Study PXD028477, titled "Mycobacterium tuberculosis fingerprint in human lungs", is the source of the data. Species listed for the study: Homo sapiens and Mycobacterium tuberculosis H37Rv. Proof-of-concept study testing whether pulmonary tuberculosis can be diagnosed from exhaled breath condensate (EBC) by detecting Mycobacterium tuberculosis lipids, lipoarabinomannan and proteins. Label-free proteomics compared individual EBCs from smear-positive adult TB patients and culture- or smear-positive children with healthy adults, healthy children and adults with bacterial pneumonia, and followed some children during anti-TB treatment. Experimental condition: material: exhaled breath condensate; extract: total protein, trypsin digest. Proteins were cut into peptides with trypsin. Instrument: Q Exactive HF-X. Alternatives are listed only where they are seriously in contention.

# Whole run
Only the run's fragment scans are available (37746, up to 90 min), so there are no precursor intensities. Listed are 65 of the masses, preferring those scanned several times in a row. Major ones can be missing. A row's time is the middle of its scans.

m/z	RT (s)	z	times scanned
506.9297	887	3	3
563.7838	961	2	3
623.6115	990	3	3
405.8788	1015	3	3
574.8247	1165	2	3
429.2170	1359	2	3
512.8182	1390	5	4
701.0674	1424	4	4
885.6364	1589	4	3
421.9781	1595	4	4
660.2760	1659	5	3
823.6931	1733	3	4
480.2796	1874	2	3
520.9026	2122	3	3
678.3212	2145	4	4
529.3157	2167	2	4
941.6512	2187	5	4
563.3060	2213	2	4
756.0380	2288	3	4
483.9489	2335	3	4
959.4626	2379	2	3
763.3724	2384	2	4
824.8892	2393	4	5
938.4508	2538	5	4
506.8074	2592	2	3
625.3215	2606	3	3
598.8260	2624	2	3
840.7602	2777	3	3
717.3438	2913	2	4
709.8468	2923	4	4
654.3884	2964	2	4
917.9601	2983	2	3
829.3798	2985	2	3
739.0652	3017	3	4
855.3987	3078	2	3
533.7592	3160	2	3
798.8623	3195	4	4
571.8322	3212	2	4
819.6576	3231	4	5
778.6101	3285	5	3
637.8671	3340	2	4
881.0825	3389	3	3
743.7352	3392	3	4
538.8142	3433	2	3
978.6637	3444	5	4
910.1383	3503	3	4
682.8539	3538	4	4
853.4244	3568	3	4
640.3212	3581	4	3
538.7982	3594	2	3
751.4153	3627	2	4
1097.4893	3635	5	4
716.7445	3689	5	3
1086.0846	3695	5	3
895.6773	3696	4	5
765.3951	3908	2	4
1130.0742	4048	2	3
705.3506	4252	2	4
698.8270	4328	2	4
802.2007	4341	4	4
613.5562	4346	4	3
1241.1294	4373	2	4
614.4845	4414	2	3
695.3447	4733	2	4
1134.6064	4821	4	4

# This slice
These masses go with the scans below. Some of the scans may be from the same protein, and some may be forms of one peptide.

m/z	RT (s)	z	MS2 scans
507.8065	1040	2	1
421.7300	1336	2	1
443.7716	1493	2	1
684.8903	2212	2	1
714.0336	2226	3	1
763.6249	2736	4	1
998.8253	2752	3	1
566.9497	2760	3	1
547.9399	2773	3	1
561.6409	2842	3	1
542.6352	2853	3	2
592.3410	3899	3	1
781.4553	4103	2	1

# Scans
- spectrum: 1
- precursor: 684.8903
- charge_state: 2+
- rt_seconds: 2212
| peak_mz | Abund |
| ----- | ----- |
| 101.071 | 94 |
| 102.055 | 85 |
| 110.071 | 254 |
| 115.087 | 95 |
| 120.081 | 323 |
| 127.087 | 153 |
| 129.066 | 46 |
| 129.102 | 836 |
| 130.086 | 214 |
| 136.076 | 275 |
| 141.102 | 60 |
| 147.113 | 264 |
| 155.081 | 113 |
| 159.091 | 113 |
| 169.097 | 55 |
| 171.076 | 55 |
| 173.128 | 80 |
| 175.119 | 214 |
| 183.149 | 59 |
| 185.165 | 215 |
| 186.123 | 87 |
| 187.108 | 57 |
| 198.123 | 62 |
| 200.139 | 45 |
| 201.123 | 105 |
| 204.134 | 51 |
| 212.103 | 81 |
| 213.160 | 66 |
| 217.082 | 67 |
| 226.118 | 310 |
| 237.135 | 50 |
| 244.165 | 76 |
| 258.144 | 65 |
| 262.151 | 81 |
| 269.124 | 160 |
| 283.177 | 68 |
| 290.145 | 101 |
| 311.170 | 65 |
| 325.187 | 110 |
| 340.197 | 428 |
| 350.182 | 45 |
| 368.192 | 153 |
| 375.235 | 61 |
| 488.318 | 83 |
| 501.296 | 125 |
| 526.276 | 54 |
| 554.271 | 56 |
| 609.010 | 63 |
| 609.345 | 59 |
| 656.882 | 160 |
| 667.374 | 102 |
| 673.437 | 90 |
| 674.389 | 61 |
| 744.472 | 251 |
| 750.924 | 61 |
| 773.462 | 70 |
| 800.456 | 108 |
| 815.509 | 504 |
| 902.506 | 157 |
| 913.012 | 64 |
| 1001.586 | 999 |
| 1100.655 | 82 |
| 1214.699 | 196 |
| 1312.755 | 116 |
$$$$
Hits: {"GPGGVWAAK(+57.02)LISR": "90%"}
Source protein: Serum amyloid A-4 protein (SAA4, P35542)
What each peak is: a2 at 127.087, b2 at 155.081, imm. W at 159.091, y1 at 175.119, b3 at 212.103, y2 at 262.151, b4 at 269.124, internal PGGV at 311.170, a5 at 340.197, b5-H2O at 350.182, b5 at 368.192, y3 at 375.235, y4 at 488.318, y8^2 at 501.296, a6 at 526.276, b6 at 554.271, y5 at 673.437, y6 at 744.472, y7 at 815.509, y8 at 1001.586, y9 at 1100.655, y11 at 1214.699

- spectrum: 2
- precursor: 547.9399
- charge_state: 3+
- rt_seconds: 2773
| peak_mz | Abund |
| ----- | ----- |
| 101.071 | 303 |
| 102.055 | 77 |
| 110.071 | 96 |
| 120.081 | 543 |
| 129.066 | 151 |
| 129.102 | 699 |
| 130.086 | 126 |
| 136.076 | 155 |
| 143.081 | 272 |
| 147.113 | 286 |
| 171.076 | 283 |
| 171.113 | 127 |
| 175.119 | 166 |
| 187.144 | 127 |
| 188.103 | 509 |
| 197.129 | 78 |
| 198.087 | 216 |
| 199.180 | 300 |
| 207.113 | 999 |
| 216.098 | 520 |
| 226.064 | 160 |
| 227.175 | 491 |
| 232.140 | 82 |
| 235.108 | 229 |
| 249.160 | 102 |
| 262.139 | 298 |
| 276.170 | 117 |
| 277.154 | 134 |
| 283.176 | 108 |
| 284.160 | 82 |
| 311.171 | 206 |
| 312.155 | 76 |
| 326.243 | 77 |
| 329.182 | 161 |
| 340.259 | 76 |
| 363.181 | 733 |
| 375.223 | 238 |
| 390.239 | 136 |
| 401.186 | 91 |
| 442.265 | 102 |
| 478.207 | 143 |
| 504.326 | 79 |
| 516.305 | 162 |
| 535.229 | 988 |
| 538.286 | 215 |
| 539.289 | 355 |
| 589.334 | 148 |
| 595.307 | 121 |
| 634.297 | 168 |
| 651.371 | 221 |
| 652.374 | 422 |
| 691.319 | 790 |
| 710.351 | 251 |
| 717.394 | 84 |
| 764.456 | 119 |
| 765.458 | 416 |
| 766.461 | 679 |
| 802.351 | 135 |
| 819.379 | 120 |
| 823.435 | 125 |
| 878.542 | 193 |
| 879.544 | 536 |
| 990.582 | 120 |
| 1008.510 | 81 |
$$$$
Hits: {"SFFKEALQGVGDMGR": "99%"}
Source protein: Serum amyloid A-4 protein (SAA4, P35542)
What each peak is: imm. Q at 101.071, imm. E at 102.055, imm. F at 120.081, y1 at 175.119, a2 at 207.113, y2 at 232.140, b2 at 235.108, internal KEA-H2O at 311.171, internal KEA at 329.182, y3 at 363.181, y8-H2O^2 at 401.186, internal KEAL at 442.265, y4 at 478.207, y5 at 535.229, y6 at 634.297, y7 at 691.319, b6 at 710.351, y8-NH3 at 802.351, y8 at 819.379, b7 at 823.435, b9 at 1008.510

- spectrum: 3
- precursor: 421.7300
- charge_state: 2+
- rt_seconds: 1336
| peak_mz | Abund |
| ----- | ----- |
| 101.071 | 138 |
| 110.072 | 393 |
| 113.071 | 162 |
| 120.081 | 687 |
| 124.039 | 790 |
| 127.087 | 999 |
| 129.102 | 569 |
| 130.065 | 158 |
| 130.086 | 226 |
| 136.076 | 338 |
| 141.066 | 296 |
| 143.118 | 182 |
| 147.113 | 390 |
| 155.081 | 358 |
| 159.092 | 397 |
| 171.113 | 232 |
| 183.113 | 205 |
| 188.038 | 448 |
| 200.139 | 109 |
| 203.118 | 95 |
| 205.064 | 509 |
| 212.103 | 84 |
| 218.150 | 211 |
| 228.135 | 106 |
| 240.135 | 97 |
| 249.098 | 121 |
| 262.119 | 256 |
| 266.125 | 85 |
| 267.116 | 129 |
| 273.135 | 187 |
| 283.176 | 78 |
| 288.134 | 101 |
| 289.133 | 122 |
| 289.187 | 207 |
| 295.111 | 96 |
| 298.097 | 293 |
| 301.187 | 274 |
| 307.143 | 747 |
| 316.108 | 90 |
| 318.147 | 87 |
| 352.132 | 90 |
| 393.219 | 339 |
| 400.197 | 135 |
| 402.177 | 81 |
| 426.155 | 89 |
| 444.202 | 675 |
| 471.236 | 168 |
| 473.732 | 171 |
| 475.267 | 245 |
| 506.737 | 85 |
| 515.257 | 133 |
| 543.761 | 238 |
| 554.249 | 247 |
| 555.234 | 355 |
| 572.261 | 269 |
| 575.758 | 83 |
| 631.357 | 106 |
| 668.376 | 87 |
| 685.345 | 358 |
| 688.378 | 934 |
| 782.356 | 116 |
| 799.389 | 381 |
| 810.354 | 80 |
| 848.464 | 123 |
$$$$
Relative to scan 1, this peptide measures about 526.32 Da lighter. Shared peaks include that scan's b2 and b3. Moved by the same mass: scan 1's y5 to 147.113 (y1 here), y6 to 218.150 (y2 here), y7 to 289.187 (y3 here), y8 to 475.267 (y4 here), y11 to 688.378 (y7 here).
Hits: {"GPGGVWAAK": "99%"}
Source protein: Serum amyloid A-4 protein (SAA4, P35542)
What each peak is: a2 at 127.087, y1-H2O at 129.102, y1-NH3 at 130.086, y1 at 147.113, b2 at 155.081, imm. W at 159.092, y2-H2O at 200.139, b3 at 212.103, y2 at 218.150, y3 at 289.187, y8^2 at 393.219, internal GGVW at 400.197, y4 at 475.267, y6 at 631.357, y7 at 688.378
Further peaks fit a co-eluting peptide: LGM(+15.99)FNIQHC(+57.02)K, charge 3, m/z 421.87; its peaks: b2 at 171.113, y2 at 307.143, b3 at 318.147, y3 at 444.202, y4 at 572.261, y5 at 685.345, y6 at 799.389

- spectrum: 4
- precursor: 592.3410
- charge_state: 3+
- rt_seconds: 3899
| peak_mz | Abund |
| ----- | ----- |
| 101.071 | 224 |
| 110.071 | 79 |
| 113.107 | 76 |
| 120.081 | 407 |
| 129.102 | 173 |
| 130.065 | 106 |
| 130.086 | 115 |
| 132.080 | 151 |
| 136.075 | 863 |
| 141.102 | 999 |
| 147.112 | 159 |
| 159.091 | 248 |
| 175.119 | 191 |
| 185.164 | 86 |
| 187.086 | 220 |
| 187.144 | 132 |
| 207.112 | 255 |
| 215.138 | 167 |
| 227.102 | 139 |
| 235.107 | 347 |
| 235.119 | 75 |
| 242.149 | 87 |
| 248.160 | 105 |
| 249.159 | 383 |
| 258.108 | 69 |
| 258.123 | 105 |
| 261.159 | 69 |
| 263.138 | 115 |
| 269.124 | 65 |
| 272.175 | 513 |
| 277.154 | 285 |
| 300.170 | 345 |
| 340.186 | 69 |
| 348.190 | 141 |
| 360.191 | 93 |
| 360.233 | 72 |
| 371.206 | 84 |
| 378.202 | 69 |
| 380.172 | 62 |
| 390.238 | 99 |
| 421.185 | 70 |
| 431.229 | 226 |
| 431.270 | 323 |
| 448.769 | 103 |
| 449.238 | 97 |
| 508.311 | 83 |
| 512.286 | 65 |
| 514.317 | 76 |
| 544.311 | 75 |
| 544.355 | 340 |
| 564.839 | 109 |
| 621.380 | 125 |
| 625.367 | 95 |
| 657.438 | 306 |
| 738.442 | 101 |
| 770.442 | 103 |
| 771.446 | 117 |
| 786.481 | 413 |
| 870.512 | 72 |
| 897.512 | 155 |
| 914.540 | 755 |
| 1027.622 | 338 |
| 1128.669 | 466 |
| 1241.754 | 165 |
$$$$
Hits: {"LWAYLTIQELLAK(+57.02)R": "90%"}
Source protein: Inter-alpha-trypsin inhibitor heavy chain H1 (ITIH1, P19827)
What each peak is: imm. Q at 101.071, imm. Y at 136.075, imm. W at 159.091, y1 at 175.119, internal LT-CO at 187.144, internal AY-CO at 207.112, internal LT at 215.138, internal AY at 235.107, internal IQ at 242.149, internal YL-CO at 249.159, internal QE at 258.108, internal WA at 258.123, a2 at 272.175, internal YL at 277.154, b2 at 300.170, internal AYL at 348.190, internal YLT-H2O at 360.191, y2 at 360.233, b3 at 371.206, internal YLT at 378.202, internal WAY at 421.185, y3 at 431.270, y7-H2O^2 at 448.769, internal AYLT at 449.238, y8^2 at 514.317, y4 at 544.355, y9^2 at 564.839, y10^2 at 621.380, y5 at 657.438, y6 at 786.481, y7-NH3 at 897.512, y7 at 914.540, y8 at 1027.622, y9 at 1128.669, y10 at 1241.754

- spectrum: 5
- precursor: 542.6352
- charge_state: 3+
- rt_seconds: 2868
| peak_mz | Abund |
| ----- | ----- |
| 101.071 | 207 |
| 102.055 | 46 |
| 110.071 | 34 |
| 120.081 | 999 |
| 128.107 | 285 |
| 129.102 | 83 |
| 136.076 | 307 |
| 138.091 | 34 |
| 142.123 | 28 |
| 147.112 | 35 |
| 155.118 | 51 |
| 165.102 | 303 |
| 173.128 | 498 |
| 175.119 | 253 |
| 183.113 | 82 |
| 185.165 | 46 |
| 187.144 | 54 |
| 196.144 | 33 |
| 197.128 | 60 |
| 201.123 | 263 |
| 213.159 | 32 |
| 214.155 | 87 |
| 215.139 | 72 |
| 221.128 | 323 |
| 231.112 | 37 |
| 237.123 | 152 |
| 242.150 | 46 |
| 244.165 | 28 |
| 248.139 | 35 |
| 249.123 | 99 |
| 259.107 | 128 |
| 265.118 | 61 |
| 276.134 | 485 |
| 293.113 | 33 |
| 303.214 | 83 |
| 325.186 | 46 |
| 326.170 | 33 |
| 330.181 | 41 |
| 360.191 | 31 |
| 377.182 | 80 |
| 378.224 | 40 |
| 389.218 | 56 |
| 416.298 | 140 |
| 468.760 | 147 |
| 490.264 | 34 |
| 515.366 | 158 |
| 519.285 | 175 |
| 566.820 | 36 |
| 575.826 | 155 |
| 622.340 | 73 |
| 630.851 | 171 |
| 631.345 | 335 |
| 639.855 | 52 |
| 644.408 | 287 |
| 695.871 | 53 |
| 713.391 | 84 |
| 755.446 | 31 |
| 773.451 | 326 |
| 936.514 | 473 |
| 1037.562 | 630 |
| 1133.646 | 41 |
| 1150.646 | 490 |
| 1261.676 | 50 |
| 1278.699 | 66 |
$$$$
Hits: {"VTFQLTYEEVLKR": "99%"}
Source protein: Inter-alpha-trypsin inhibitor heavy chain H1 (ITIH1, P19827)
What each peak is: imm. Q at 101.071, imm. E at 102.055, imm. F at 120.081, imm. Y at 136.076, a2 at 173.128, y1 at 175.119, b2-H2O at 183.113, internal VL-CO at 185.165, internal LT-CO at 187.144, internal LT-H2O at 197.128, b2 at 201.123, internal VL at 213.159, internal QL-CO at 214.155, internal LT at 215.139, internal TF-CO at 221.128, internal TF-H2O at 231.112, internal TY-CO at 237.123, internal QL at 242.150, internal FQ-CO at 248.139, internal TF at 249.123, internal TY at 265.118, internal FQ at 276.134, internal YE at 293.113, y2 at 303.214, b3-H2O at 330.181, internal TFQ at 377.182, y6-H2O^2 at 378.224, internal FQL at 389.218, y3 at 416.298, y7^2 at 468.760, internal TFQL at 490.264, y4 at 515.366, y8^2 at 519.285, y9-H2O^2 at 566.820, y9^2 at 575.826, y10-H2O^2 at 630.851, y10-NH3^2 at 631.345, y10^2 at 639.855, y5 at 644.408, y11^2 at 713.391, y6-H2O at 755.446, y6 at 773.451, y7 at 936.514, y8 at 1037.562, y9 at 1150.646, y10-NH3 at 1261.676, y10 at 1278.699

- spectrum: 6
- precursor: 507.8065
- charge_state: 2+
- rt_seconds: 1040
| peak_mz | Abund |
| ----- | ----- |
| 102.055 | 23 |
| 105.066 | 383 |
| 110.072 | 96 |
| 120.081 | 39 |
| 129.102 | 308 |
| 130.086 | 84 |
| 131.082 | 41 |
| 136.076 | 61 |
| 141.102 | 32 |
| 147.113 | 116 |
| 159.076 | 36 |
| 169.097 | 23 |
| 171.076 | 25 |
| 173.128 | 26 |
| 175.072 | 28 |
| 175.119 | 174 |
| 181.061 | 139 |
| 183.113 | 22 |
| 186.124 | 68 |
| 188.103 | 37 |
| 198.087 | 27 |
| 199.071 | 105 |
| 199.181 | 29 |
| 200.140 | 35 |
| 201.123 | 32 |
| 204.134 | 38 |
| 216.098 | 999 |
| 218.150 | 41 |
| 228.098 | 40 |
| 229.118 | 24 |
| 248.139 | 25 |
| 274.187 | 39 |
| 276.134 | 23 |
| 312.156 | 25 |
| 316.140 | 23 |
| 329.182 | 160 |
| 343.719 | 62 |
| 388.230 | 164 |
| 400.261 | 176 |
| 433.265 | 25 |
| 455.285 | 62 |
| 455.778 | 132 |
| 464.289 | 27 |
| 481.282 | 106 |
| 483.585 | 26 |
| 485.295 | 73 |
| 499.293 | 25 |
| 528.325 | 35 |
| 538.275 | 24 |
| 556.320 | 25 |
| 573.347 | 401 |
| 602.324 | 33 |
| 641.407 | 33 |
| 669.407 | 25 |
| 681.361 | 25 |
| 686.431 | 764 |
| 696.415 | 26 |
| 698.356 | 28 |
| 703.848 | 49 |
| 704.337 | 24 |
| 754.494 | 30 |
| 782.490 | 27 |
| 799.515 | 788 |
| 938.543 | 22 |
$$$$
Hits: {"SQILK(+57.02)NVR": "90%"}
Source protein: Inter-alpha-trypsin inhibitor heavy chain H1 (ITIH1, P19827)
What each peak is: y1 at 175.119, a2 at 188.103, b2-H2O at 198.087, b2-NH3 at 199.071, b2 at 216.098, y2 at 274.187, b3-NH3 at 312.156, b3 at 329.182, y5^2 at 343.719, y3 at 388.230, y6^2 at 400.261, y7-NH3^2 at 455.778, y7^2 at 464.289, parent-NH3^2 at 499.293, y4-NH3 at 556.320, y4 at 573.347, y5-NH3 at 669.407, y5 at 686.431, y6-NH3 at 782.490, y6 at 799.515

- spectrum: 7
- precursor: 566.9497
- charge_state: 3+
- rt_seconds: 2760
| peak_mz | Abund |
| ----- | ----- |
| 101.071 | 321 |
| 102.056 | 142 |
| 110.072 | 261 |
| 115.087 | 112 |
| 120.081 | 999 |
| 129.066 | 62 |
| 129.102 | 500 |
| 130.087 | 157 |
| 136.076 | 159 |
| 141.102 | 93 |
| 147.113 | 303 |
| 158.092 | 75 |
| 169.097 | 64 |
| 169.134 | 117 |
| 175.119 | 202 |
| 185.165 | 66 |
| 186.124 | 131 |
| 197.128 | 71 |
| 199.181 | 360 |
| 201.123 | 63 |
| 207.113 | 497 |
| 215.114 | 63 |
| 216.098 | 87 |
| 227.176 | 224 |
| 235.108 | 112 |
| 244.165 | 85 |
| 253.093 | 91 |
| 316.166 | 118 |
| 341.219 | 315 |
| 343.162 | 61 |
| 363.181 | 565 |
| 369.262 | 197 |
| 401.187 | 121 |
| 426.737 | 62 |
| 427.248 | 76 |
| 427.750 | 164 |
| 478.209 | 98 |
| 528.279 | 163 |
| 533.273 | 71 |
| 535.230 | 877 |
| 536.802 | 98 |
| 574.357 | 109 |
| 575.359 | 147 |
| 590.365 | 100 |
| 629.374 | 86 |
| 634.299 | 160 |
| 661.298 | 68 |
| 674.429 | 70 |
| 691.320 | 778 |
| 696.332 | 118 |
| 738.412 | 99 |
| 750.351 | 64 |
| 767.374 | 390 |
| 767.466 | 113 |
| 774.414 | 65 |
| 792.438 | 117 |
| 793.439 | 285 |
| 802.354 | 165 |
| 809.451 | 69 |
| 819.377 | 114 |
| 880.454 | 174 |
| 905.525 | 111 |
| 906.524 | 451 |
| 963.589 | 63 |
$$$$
Against scan 2, the neutral mass is about 57.03 Da heavier. The peaks in common include that scan's b2, y1, y3, y4, y5, y6, y7 and y8. Moved by the same mass: scan 2's b6 to 767.374, b7 to 880.454.
Hits: {"SFFK(+57.02)EALQGVGDMGR": "65%", "SFFKE(+57.02)ALQGVGDMGR": "5%", "none of these": "30%"}
Source protein: Serum amyloid A-4 protein (SAA4, P35542), if the peptide is right
What each peak is, assuming the first: imm. Q at 101.071, imm. E at 102.056, imm. F at 120.081, y1-NH3 at 158.092, y1 at 175.119, a2 at 207.113, y2-NH3 at 215.114, b2 at 235.108, y3 at 363.181, y8-H2O^2 at 401.187, y4 at 478.209, b9^2 at 533.273, y5 at 535.230, y6 at 634.299, y7 at 691.320, b5 at 696.332, b6-NH3 at 750.351, b6 at 767.374, y8-NH3 at 802.354, y8 at 819.377, b7 at 880.454

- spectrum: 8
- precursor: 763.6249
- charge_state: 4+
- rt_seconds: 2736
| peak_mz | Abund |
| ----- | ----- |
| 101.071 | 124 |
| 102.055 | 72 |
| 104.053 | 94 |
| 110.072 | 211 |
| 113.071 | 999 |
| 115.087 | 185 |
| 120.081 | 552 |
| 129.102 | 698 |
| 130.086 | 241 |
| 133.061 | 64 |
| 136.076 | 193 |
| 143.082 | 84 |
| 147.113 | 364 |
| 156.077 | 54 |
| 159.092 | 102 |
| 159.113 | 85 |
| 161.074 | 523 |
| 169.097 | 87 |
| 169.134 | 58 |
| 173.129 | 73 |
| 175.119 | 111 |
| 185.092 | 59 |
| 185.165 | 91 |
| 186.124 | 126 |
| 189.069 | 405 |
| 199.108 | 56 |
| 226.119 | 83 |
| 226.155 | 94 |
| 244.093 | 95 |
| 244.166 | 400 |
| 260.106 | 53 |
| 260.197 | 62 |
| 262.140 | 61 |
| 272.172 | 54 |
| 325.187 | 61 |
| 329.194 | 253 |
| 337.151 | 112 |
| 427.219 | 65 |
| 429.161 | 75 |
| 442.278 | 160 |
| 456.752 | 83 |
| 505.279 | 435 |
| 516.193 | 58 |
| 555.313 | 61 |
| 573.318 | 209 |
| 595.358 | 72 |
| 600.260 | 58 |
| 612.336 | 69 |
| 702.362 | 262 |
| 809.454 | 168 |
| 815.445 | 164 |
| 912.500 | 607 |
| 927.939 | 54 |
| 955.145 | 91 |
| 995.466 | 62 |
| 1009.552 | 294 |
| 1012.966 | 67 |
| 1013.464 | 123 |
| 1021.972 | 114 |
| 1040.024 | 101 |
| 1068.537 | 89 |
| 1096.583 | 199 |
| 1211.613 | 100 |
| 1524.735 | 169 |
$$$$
Hits: {"GMADQDGLKPTIDK(+57.02)PSEDSPPLEMLGPR": "40%", "GMADQDGLK(+57.02)PTIDKPSEDSPPLEMLGPR": "30%", "none of these": "30%"}
Source protein: Inter-alpha-trypsin inhibitor heavy chain H1 (ITIH1, P19827), if the peptide is right
What each peak is, assuming the first: imm. Q at 101.071, imm. E at 102.055, imm. M at 104.053, a2 at 161.074, y1 at 175.119, internal PS at 185.092, b2 at 189.069, internal PT at 199.108, internal KP at 226.155, internal DQ at 244.093, b3 at 260.106, y2 at 272.172, y3 at 329.194, internal PTID at 427.219, internal PSED at 429.161, y4 at 442.278, y8^2 at 456.752, y9^2 at 505.279, internal PSEDS at 516.193, y5 at 573.318, internal PTIDK(+57.02) at 612.336, y6 at 702.362, y7 at 815.445, y8 at 912.500, y26^3 at 955.145, b10-H2O at 995.466, y9 at 1009.552, b19-H2O^2 at 1012.966, b10 at 1013.464, b19^2 at 1021.972, y19^2 at 1068.537, y10 at 1096.583, y11 at 1211.613, y14 at 1524.735

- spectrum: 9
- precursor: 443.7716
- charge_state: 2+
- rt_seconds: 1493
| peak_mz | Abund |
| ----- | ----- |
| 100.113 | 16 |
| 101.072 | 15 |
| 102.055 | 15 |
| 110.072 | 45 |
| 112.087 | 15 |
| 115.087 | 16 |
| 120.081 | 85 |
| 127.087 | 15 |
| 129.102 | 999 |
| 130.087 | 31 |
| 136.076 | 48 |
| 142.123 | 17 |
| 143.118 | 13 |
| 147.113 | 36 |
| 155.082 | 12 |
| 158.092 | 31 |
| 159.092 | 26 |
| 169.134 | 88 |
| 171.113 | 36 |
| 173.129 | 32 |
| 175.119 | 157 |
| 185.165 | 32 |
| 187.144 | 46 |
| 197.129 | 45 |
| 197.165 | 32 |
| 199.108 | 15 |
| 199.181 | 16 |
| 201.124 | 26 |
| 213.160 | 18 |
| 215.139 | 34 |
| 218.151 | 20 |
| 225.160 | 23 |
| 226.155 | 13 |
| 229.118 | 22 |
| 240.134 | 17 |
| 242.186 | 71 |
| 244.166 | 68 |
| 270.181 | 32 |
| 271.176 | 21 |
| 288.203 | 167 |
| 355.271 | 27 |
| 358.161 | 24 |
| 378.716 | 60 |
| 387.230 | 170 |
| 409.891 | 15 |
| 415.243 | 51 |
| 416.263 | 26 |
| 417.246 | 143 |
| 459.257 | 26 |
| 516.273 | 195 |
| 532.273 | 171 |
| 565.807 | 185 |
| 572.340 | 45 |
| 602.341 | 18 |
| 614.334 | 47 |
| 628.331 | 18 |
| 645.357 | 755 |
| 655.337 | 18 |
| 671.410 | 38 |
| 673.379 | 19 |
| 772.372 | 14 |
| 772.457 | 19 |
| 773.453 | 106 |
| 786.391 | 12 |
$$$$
Hits: {"KIIDEIR": "98%"}
Source protein: Kinesin heavy chain isoform 5C (KIF5C, O60282)
What each peak is: imm. E at 102.055, imm. R-NH3 at 112.087, y1-NH3 at 158.092, y1 at 175.119, b2-NH3 at 225.160, b2 at 242.186, y2-NH3 at 271.176, y2 at 288.203, b3 at 355.271, internal IDE at 358.161, y3 at 417.246, y4 at 532.273, y5-NH3 at 628.331, y5 at 645.357

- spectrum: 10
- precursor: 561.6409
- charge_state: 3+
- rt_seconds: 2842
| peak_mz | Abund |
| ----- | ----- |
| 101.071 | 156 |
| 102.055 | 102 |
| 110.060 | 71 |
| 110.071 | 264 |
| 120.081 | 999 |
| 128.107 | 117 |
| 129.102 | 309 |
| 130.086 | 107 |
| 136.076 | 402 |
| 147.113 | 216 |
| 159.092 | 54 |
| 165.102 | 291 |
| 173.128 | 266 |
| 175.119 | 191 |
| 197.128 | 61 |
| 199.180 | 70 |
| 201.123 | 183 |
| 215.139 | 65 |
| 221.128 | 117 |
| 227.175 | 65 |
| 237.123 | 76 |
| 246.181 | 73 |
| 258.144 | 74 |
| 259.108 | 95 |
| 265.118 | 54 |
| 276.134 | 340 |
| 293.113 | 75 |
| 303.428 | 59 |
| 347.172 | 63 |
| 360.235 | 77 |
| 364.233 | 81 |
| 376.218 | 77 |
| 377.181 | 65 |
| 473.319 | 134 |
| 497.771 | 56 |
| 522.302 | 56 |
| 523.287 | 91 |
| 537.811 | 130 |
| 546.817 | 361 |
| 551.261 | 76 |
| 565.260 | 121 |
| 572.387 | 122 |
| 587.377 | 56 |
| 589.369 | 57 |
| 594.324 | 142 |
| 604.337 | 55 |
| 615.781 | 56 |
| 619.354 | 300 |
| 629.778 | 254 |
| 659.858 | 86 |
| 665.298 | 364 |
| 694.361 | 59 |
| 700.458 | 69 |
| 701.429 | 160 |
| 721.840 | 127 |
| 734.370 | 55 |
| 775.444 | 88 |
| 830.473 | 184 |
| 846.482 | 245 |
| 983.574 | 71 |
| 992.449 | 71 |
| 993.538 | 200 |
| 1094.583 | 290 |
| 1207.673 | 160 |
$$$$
Compared with scan 5, this peptide measures about 57.02 Da heavier. Recurring here: scan 5's b2 and y1. Shifted by that mass: that scan's y2 to 360.235, y3 to 473.319, y4 to 572.387, y5 to 701.429, y6 to 830.473.
Hits: {"VTFQLTYEEVLK(+57.02)R": "90%"}
Source protein: Inter-alpha-trypsin inhibitor heavy chain H1 (ITIH1, P19827)
What each peak is: imm. Q at 101.071, imm. E at 102.055, imm. F at 120.081, imm. Y at 136.076, a2 at 173.128, y1 at 175.119, b2 at 201.123, y2 at 360.235, internal TFQ at 377.181, y3 at 473.319, y4 at 572.387, y9^2 at 604.337, y10-NH3^2 at 659.858, y5 at 701.429, y6 at 830.473, y7 at 993.538, y8 at 1094.583, y9 at 1207.673

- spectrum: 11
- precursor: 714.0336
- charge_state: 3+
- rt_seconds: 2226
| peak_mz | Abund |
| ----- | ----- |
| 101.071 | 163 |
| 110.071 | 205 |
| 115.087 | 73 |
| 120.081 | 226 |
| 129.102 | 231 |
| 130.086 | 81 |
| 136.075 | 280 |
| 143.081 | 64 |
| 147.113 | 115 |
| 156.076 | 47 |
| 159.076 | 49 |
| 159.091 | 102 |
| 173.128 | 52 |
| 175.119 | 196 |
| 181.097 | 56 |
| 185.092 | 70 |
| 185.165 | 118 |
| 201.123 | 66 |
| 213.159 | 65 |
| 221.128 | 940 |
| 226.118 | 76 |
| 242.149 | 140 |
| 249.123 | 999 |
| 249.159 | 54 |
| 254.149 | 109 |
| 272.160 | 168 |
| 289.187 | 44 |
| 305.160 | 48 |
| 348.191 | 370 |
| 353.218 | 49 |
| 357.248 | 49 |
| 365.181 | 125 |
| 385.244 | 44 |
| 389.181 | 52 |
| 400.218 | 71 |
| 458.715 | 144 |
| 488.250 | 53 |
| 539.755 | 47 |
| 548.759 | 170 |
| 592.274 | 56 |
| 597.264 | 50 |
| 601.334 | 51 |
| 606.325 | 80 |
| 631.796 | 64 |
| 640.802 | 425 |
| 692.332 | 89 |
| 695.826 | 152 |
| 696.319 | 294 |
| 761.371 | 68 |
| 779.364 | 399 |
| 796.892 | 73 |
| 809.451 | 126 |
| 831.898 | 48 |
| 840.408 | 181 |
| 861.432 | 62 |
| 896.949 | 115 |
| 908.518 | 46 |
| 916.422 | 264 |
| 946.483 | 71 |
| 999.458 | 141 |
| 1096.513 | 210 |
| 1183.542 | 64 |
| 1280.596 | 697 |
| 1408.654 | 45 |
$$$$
Hits: {"TFVLSALQPSPT(-18.01)HSSSNTQR": "90%"}
Source protein: Inter-alpha-trypsin inhibitor heavy chain H1 (ITIH1, P19827)
What each peak is: imm. Q at 101.071, imm. H at 110.071, imm. F at 120.081, internal SA at 159.076, internal LS-CO at 173.128, y1 at 175.119, internal PT(-18.01) at 181.097, internal PS at 185.092, internal VL-CO at 185.165, internal LS at 201.123, internal VL at 213.159, a2 at 221.128, internal QP at 226.118, internal LQ at 242.149, b2 at 249.123, internal LSA-H2O at 254.149, internal LSA at 272.160, b3 at 348.191, internal PSPT(-18.01) at 365.181, internal LSAL at 385.244, internal SALQ at 400.218, y8^2 at 458.715, y10-H2O^2 at 539.755, y10^2 at 548.759, y11^2 at 592.274, b6-H2O at 601.334, y12-H2O^2 at 631.796, y12^2 at 640.802, y6 at 692.332, y13-H2O^2 at 695.826, y13-NH3^2 at 696.319, y14^2 at 761.371, y7 at 779.364, y15^2 at 796.892, y16-NH3^2 at 831.898, y16^2 at 840.408, y17^2 at 896.949, y8 at 916.422, y18^2 at 946.483, y9 at 999.458, y10 at 1096.513, y11 at 1183.542, y12 at 1280.596, y13 at 1408.654

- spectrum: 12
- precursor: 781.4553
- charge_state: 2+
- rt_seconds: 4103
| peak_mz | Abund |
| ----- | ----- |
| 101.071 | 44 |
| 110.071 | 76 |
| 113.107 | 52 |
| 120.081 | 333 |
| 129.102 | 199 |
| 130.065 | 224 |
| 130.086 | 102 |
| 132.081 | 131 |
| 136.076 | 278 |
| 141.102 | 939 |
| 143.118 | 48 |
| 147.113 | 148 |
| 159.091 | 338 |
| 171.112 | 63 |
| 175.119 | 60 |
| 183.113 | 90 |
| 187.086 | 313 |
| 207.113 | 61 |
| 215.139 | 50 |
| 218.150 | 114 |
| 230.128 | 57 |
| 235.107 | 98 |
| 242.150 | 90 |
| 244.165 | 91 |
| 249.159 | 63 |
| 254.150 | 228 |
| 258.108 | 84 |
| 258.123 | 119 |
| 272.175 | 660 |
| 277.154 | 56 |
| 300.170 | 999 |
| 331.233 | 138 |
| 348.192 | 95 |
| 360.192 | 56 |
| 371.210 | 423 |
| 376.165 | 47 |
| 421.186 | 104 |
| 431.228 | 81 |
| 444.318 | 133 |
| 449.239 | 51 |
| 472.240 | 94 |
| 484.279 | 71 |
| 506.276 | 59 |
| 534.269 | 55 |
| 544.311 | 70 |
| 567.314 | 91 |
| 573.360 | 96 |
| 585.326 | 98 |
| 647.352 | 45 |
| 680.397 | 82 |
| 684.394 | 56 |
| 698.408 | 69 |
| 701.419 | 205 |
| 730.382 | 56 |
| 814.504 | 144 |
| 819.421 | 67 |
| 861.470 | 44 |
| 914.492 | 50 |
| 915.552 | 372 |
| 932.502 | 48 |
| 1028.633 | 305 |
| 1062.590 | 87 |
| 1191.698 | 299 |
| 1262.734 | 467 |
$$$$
Against scan 4, the neutral mass is about 213.11 Da lighter. Shared peaks include scan 4's b2 and b3. Moved by the same mass: scan 4's y7 to 701.419 (y6 here), y8 to 814.504 (y7 here), y9 to 915.552 (y8 here), y10 to 1028.633 (y9 here).
Hits: {"LWAYLTIQELLAK": "99%"}
Source protein: Inter-alpha-trypsin inhibitor heavy chain H1 (ITIH1, P19827)
What each peak is: imm. Q at 101.071, y1-H2O at 129.102, y1-NH3 at 130.086, imm. Y at 136.076, y1 at 147.113, imm. W at 159.091, internal AY-CO at 207.113, internal LT at 215.139, y2 at 218.150, internal WA-CO at 230.128, internal AY at 235.107, internal IQ at 242.150, internal YL-CO at 249.159, internal QE at 258.108, internal WA at 258.123, a2 at 272.175, internal YL at 277.154, b2 at 300.170, y3 at 331.233, internal AYL at 348.192, b3 at 371.210, internal WAY at 421.186, y4 at 444.318, internal AYLT at 449.239, internal TIQE at 472.240, internal IQEL at 484.279, a4 at 506.276, b4 at 534.269, y5 at 573.360, b5 at 647.352, y6-NH3 at 684.394, y6 at 701.419, y7 at 814.504, y8 at 915.552, y9 at 1028.633, y10 at 1191.698, y11 at 1262.734

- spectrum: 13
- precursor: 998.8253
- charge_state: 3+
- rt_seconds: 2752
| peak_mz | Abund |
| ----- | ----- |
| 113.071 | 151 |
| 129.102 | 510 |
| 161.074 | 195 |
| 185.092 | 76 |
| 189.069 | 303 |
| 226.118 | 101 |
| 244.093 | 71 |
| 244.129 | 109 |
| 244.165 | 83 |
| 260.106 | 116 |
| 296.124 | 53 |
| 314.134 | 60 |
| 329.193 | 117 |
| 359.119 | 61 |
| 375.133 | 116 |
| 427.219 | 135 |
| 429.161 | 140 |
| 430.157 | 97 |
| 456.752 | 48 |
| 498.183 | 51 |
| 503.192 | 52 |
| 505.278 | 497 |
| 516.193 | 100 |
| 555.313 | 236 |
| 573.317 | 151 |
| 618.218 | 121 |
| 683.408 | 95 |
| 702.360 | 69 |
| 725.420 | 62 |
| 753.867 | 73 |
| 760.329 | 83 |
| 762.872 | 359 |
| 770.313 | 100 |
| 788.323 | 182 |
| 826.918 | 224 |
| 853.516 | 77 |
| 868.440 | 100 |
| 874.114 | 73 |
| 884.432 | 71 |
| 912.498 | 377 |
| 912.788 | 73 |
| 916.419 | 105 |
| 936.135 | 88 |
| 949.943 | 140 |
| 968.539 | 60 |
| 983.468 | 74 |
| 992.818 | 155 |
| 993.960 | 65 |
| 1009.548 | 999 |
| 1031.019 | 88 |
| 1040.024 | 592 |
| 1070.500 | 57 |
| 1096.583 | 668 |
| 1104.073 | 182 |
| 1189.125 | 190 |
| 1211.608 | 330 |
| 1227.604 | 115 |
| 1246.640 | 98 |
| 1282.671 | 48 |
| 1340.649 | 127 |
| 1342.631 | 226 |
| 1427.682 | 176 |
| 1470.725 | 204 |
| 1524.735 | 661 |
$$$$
Hits: {"GMADQDGLKPTIDKPSEDSPPLEMLGPR": "99%"}
Source protein: Inter-alpha-trypsin inhibitor heavy chain H1 (ITIH1, P19827)
What each peak is: a2 at 161.074, internal PS at 185.092, b2 at 189.069, internal DQ at 244.093, internal DK at 244.129, b3 at 260.106, internal PSE-H2O at 296.124, internal PSE at 314.134, y3 at 329.193, internal DQD at 359.119, b4 at 375.133, internal PTID at 427.219, internal PSED at 429.161, internal ADQD at 430.157, y8^2 at 456.752, b5 at 503.192, y9^2 at 505.278, internal PSEDS at 516.193, internal PTIDK at 555.313, y5 at 573.317, b6 at 618.218, y6 at 702.360, y14-H2O^2 at 753.867, a8 at 760.329, y14^2 at 762.872, b8-H2O at 770.313, b8 at 788.323, y15^2 at 826.918, y16^2 at 884.432, y8 at 912.498, b9 at 916.419, y26^3 at 936.135, b18^2 at 949.943, parent-H2O^3 at 992.818, y9 at 1009.548, y19-H2O^2 at 1031.019, y19^2 at 1040.024, y10 at 1096.583, y20^2 at 1104.073, y22^2 at 1189.125, y11 at 1211.608, b12 at 1227.604, y23^2 at 1246.640, y12 at 1340.649, b13 at 1342.631, y13 at 1427.682, b14 at 1470.725, y14 at 1524.735

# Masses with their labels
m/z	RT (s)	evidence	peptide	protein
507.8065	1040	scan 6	SQILK(+57.02)NVR	ITIH1
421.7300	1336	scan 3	GPGGVWAAK	SAA4
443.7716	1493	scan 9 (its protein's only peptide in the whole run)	KIIDEIR	KIF5C (rests on one peptide)
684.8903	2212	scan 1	GPGGVWAAK(+57.02)LISR	SAA4
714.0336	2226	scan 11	TFVLSALQPSPT(-18.01)HSSSNTQR	ITIH1
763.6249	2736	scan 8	GMADQDGLKPTIDK(+57.02)PSEDSPPLEMLGPR (only a guess)	ITIH1, if the peptide is right
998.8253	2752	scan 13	GMADQDGLKPTIDKPSEDSPPLEMLGPR	ITIH1
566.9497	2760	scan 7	SFFK(+57.02)EALQGVGDMGR (uncertain)	SAA4, if the peptide is right
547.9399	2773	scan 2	SFFKEALQGVGDMGR	SAA4
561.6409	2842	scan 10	VTFQLTYEEVLK(+57.02)R	ITIH1
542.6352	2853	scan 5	VTFQLTYEEVLKR	ITIH1
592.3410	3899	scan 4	LWAYLTIQELLAK(+57.02)R	ITIH1
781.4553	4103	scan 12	LWAYLTIQELLAK	ITIH1

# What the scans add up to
- Scans 1, 2 and 3: 3 peptides of Serum amyloid A-4 protein (SAA4, P35542). These scans cover residues 23-37 and 66-78 of its 130 residues. Scan 7 may belong here too.
- Scans 4, 5, 6, 10, 11, 12 and 13: 6 peptides of Inter-alpha-trypsin inhibitor heavy chain H1 (ITIH1, P19827). These scans cover residues 158-170, 414-421, 565-578, 613-640 and 642-661 of its 911 residues. Scan 8 may belong here too.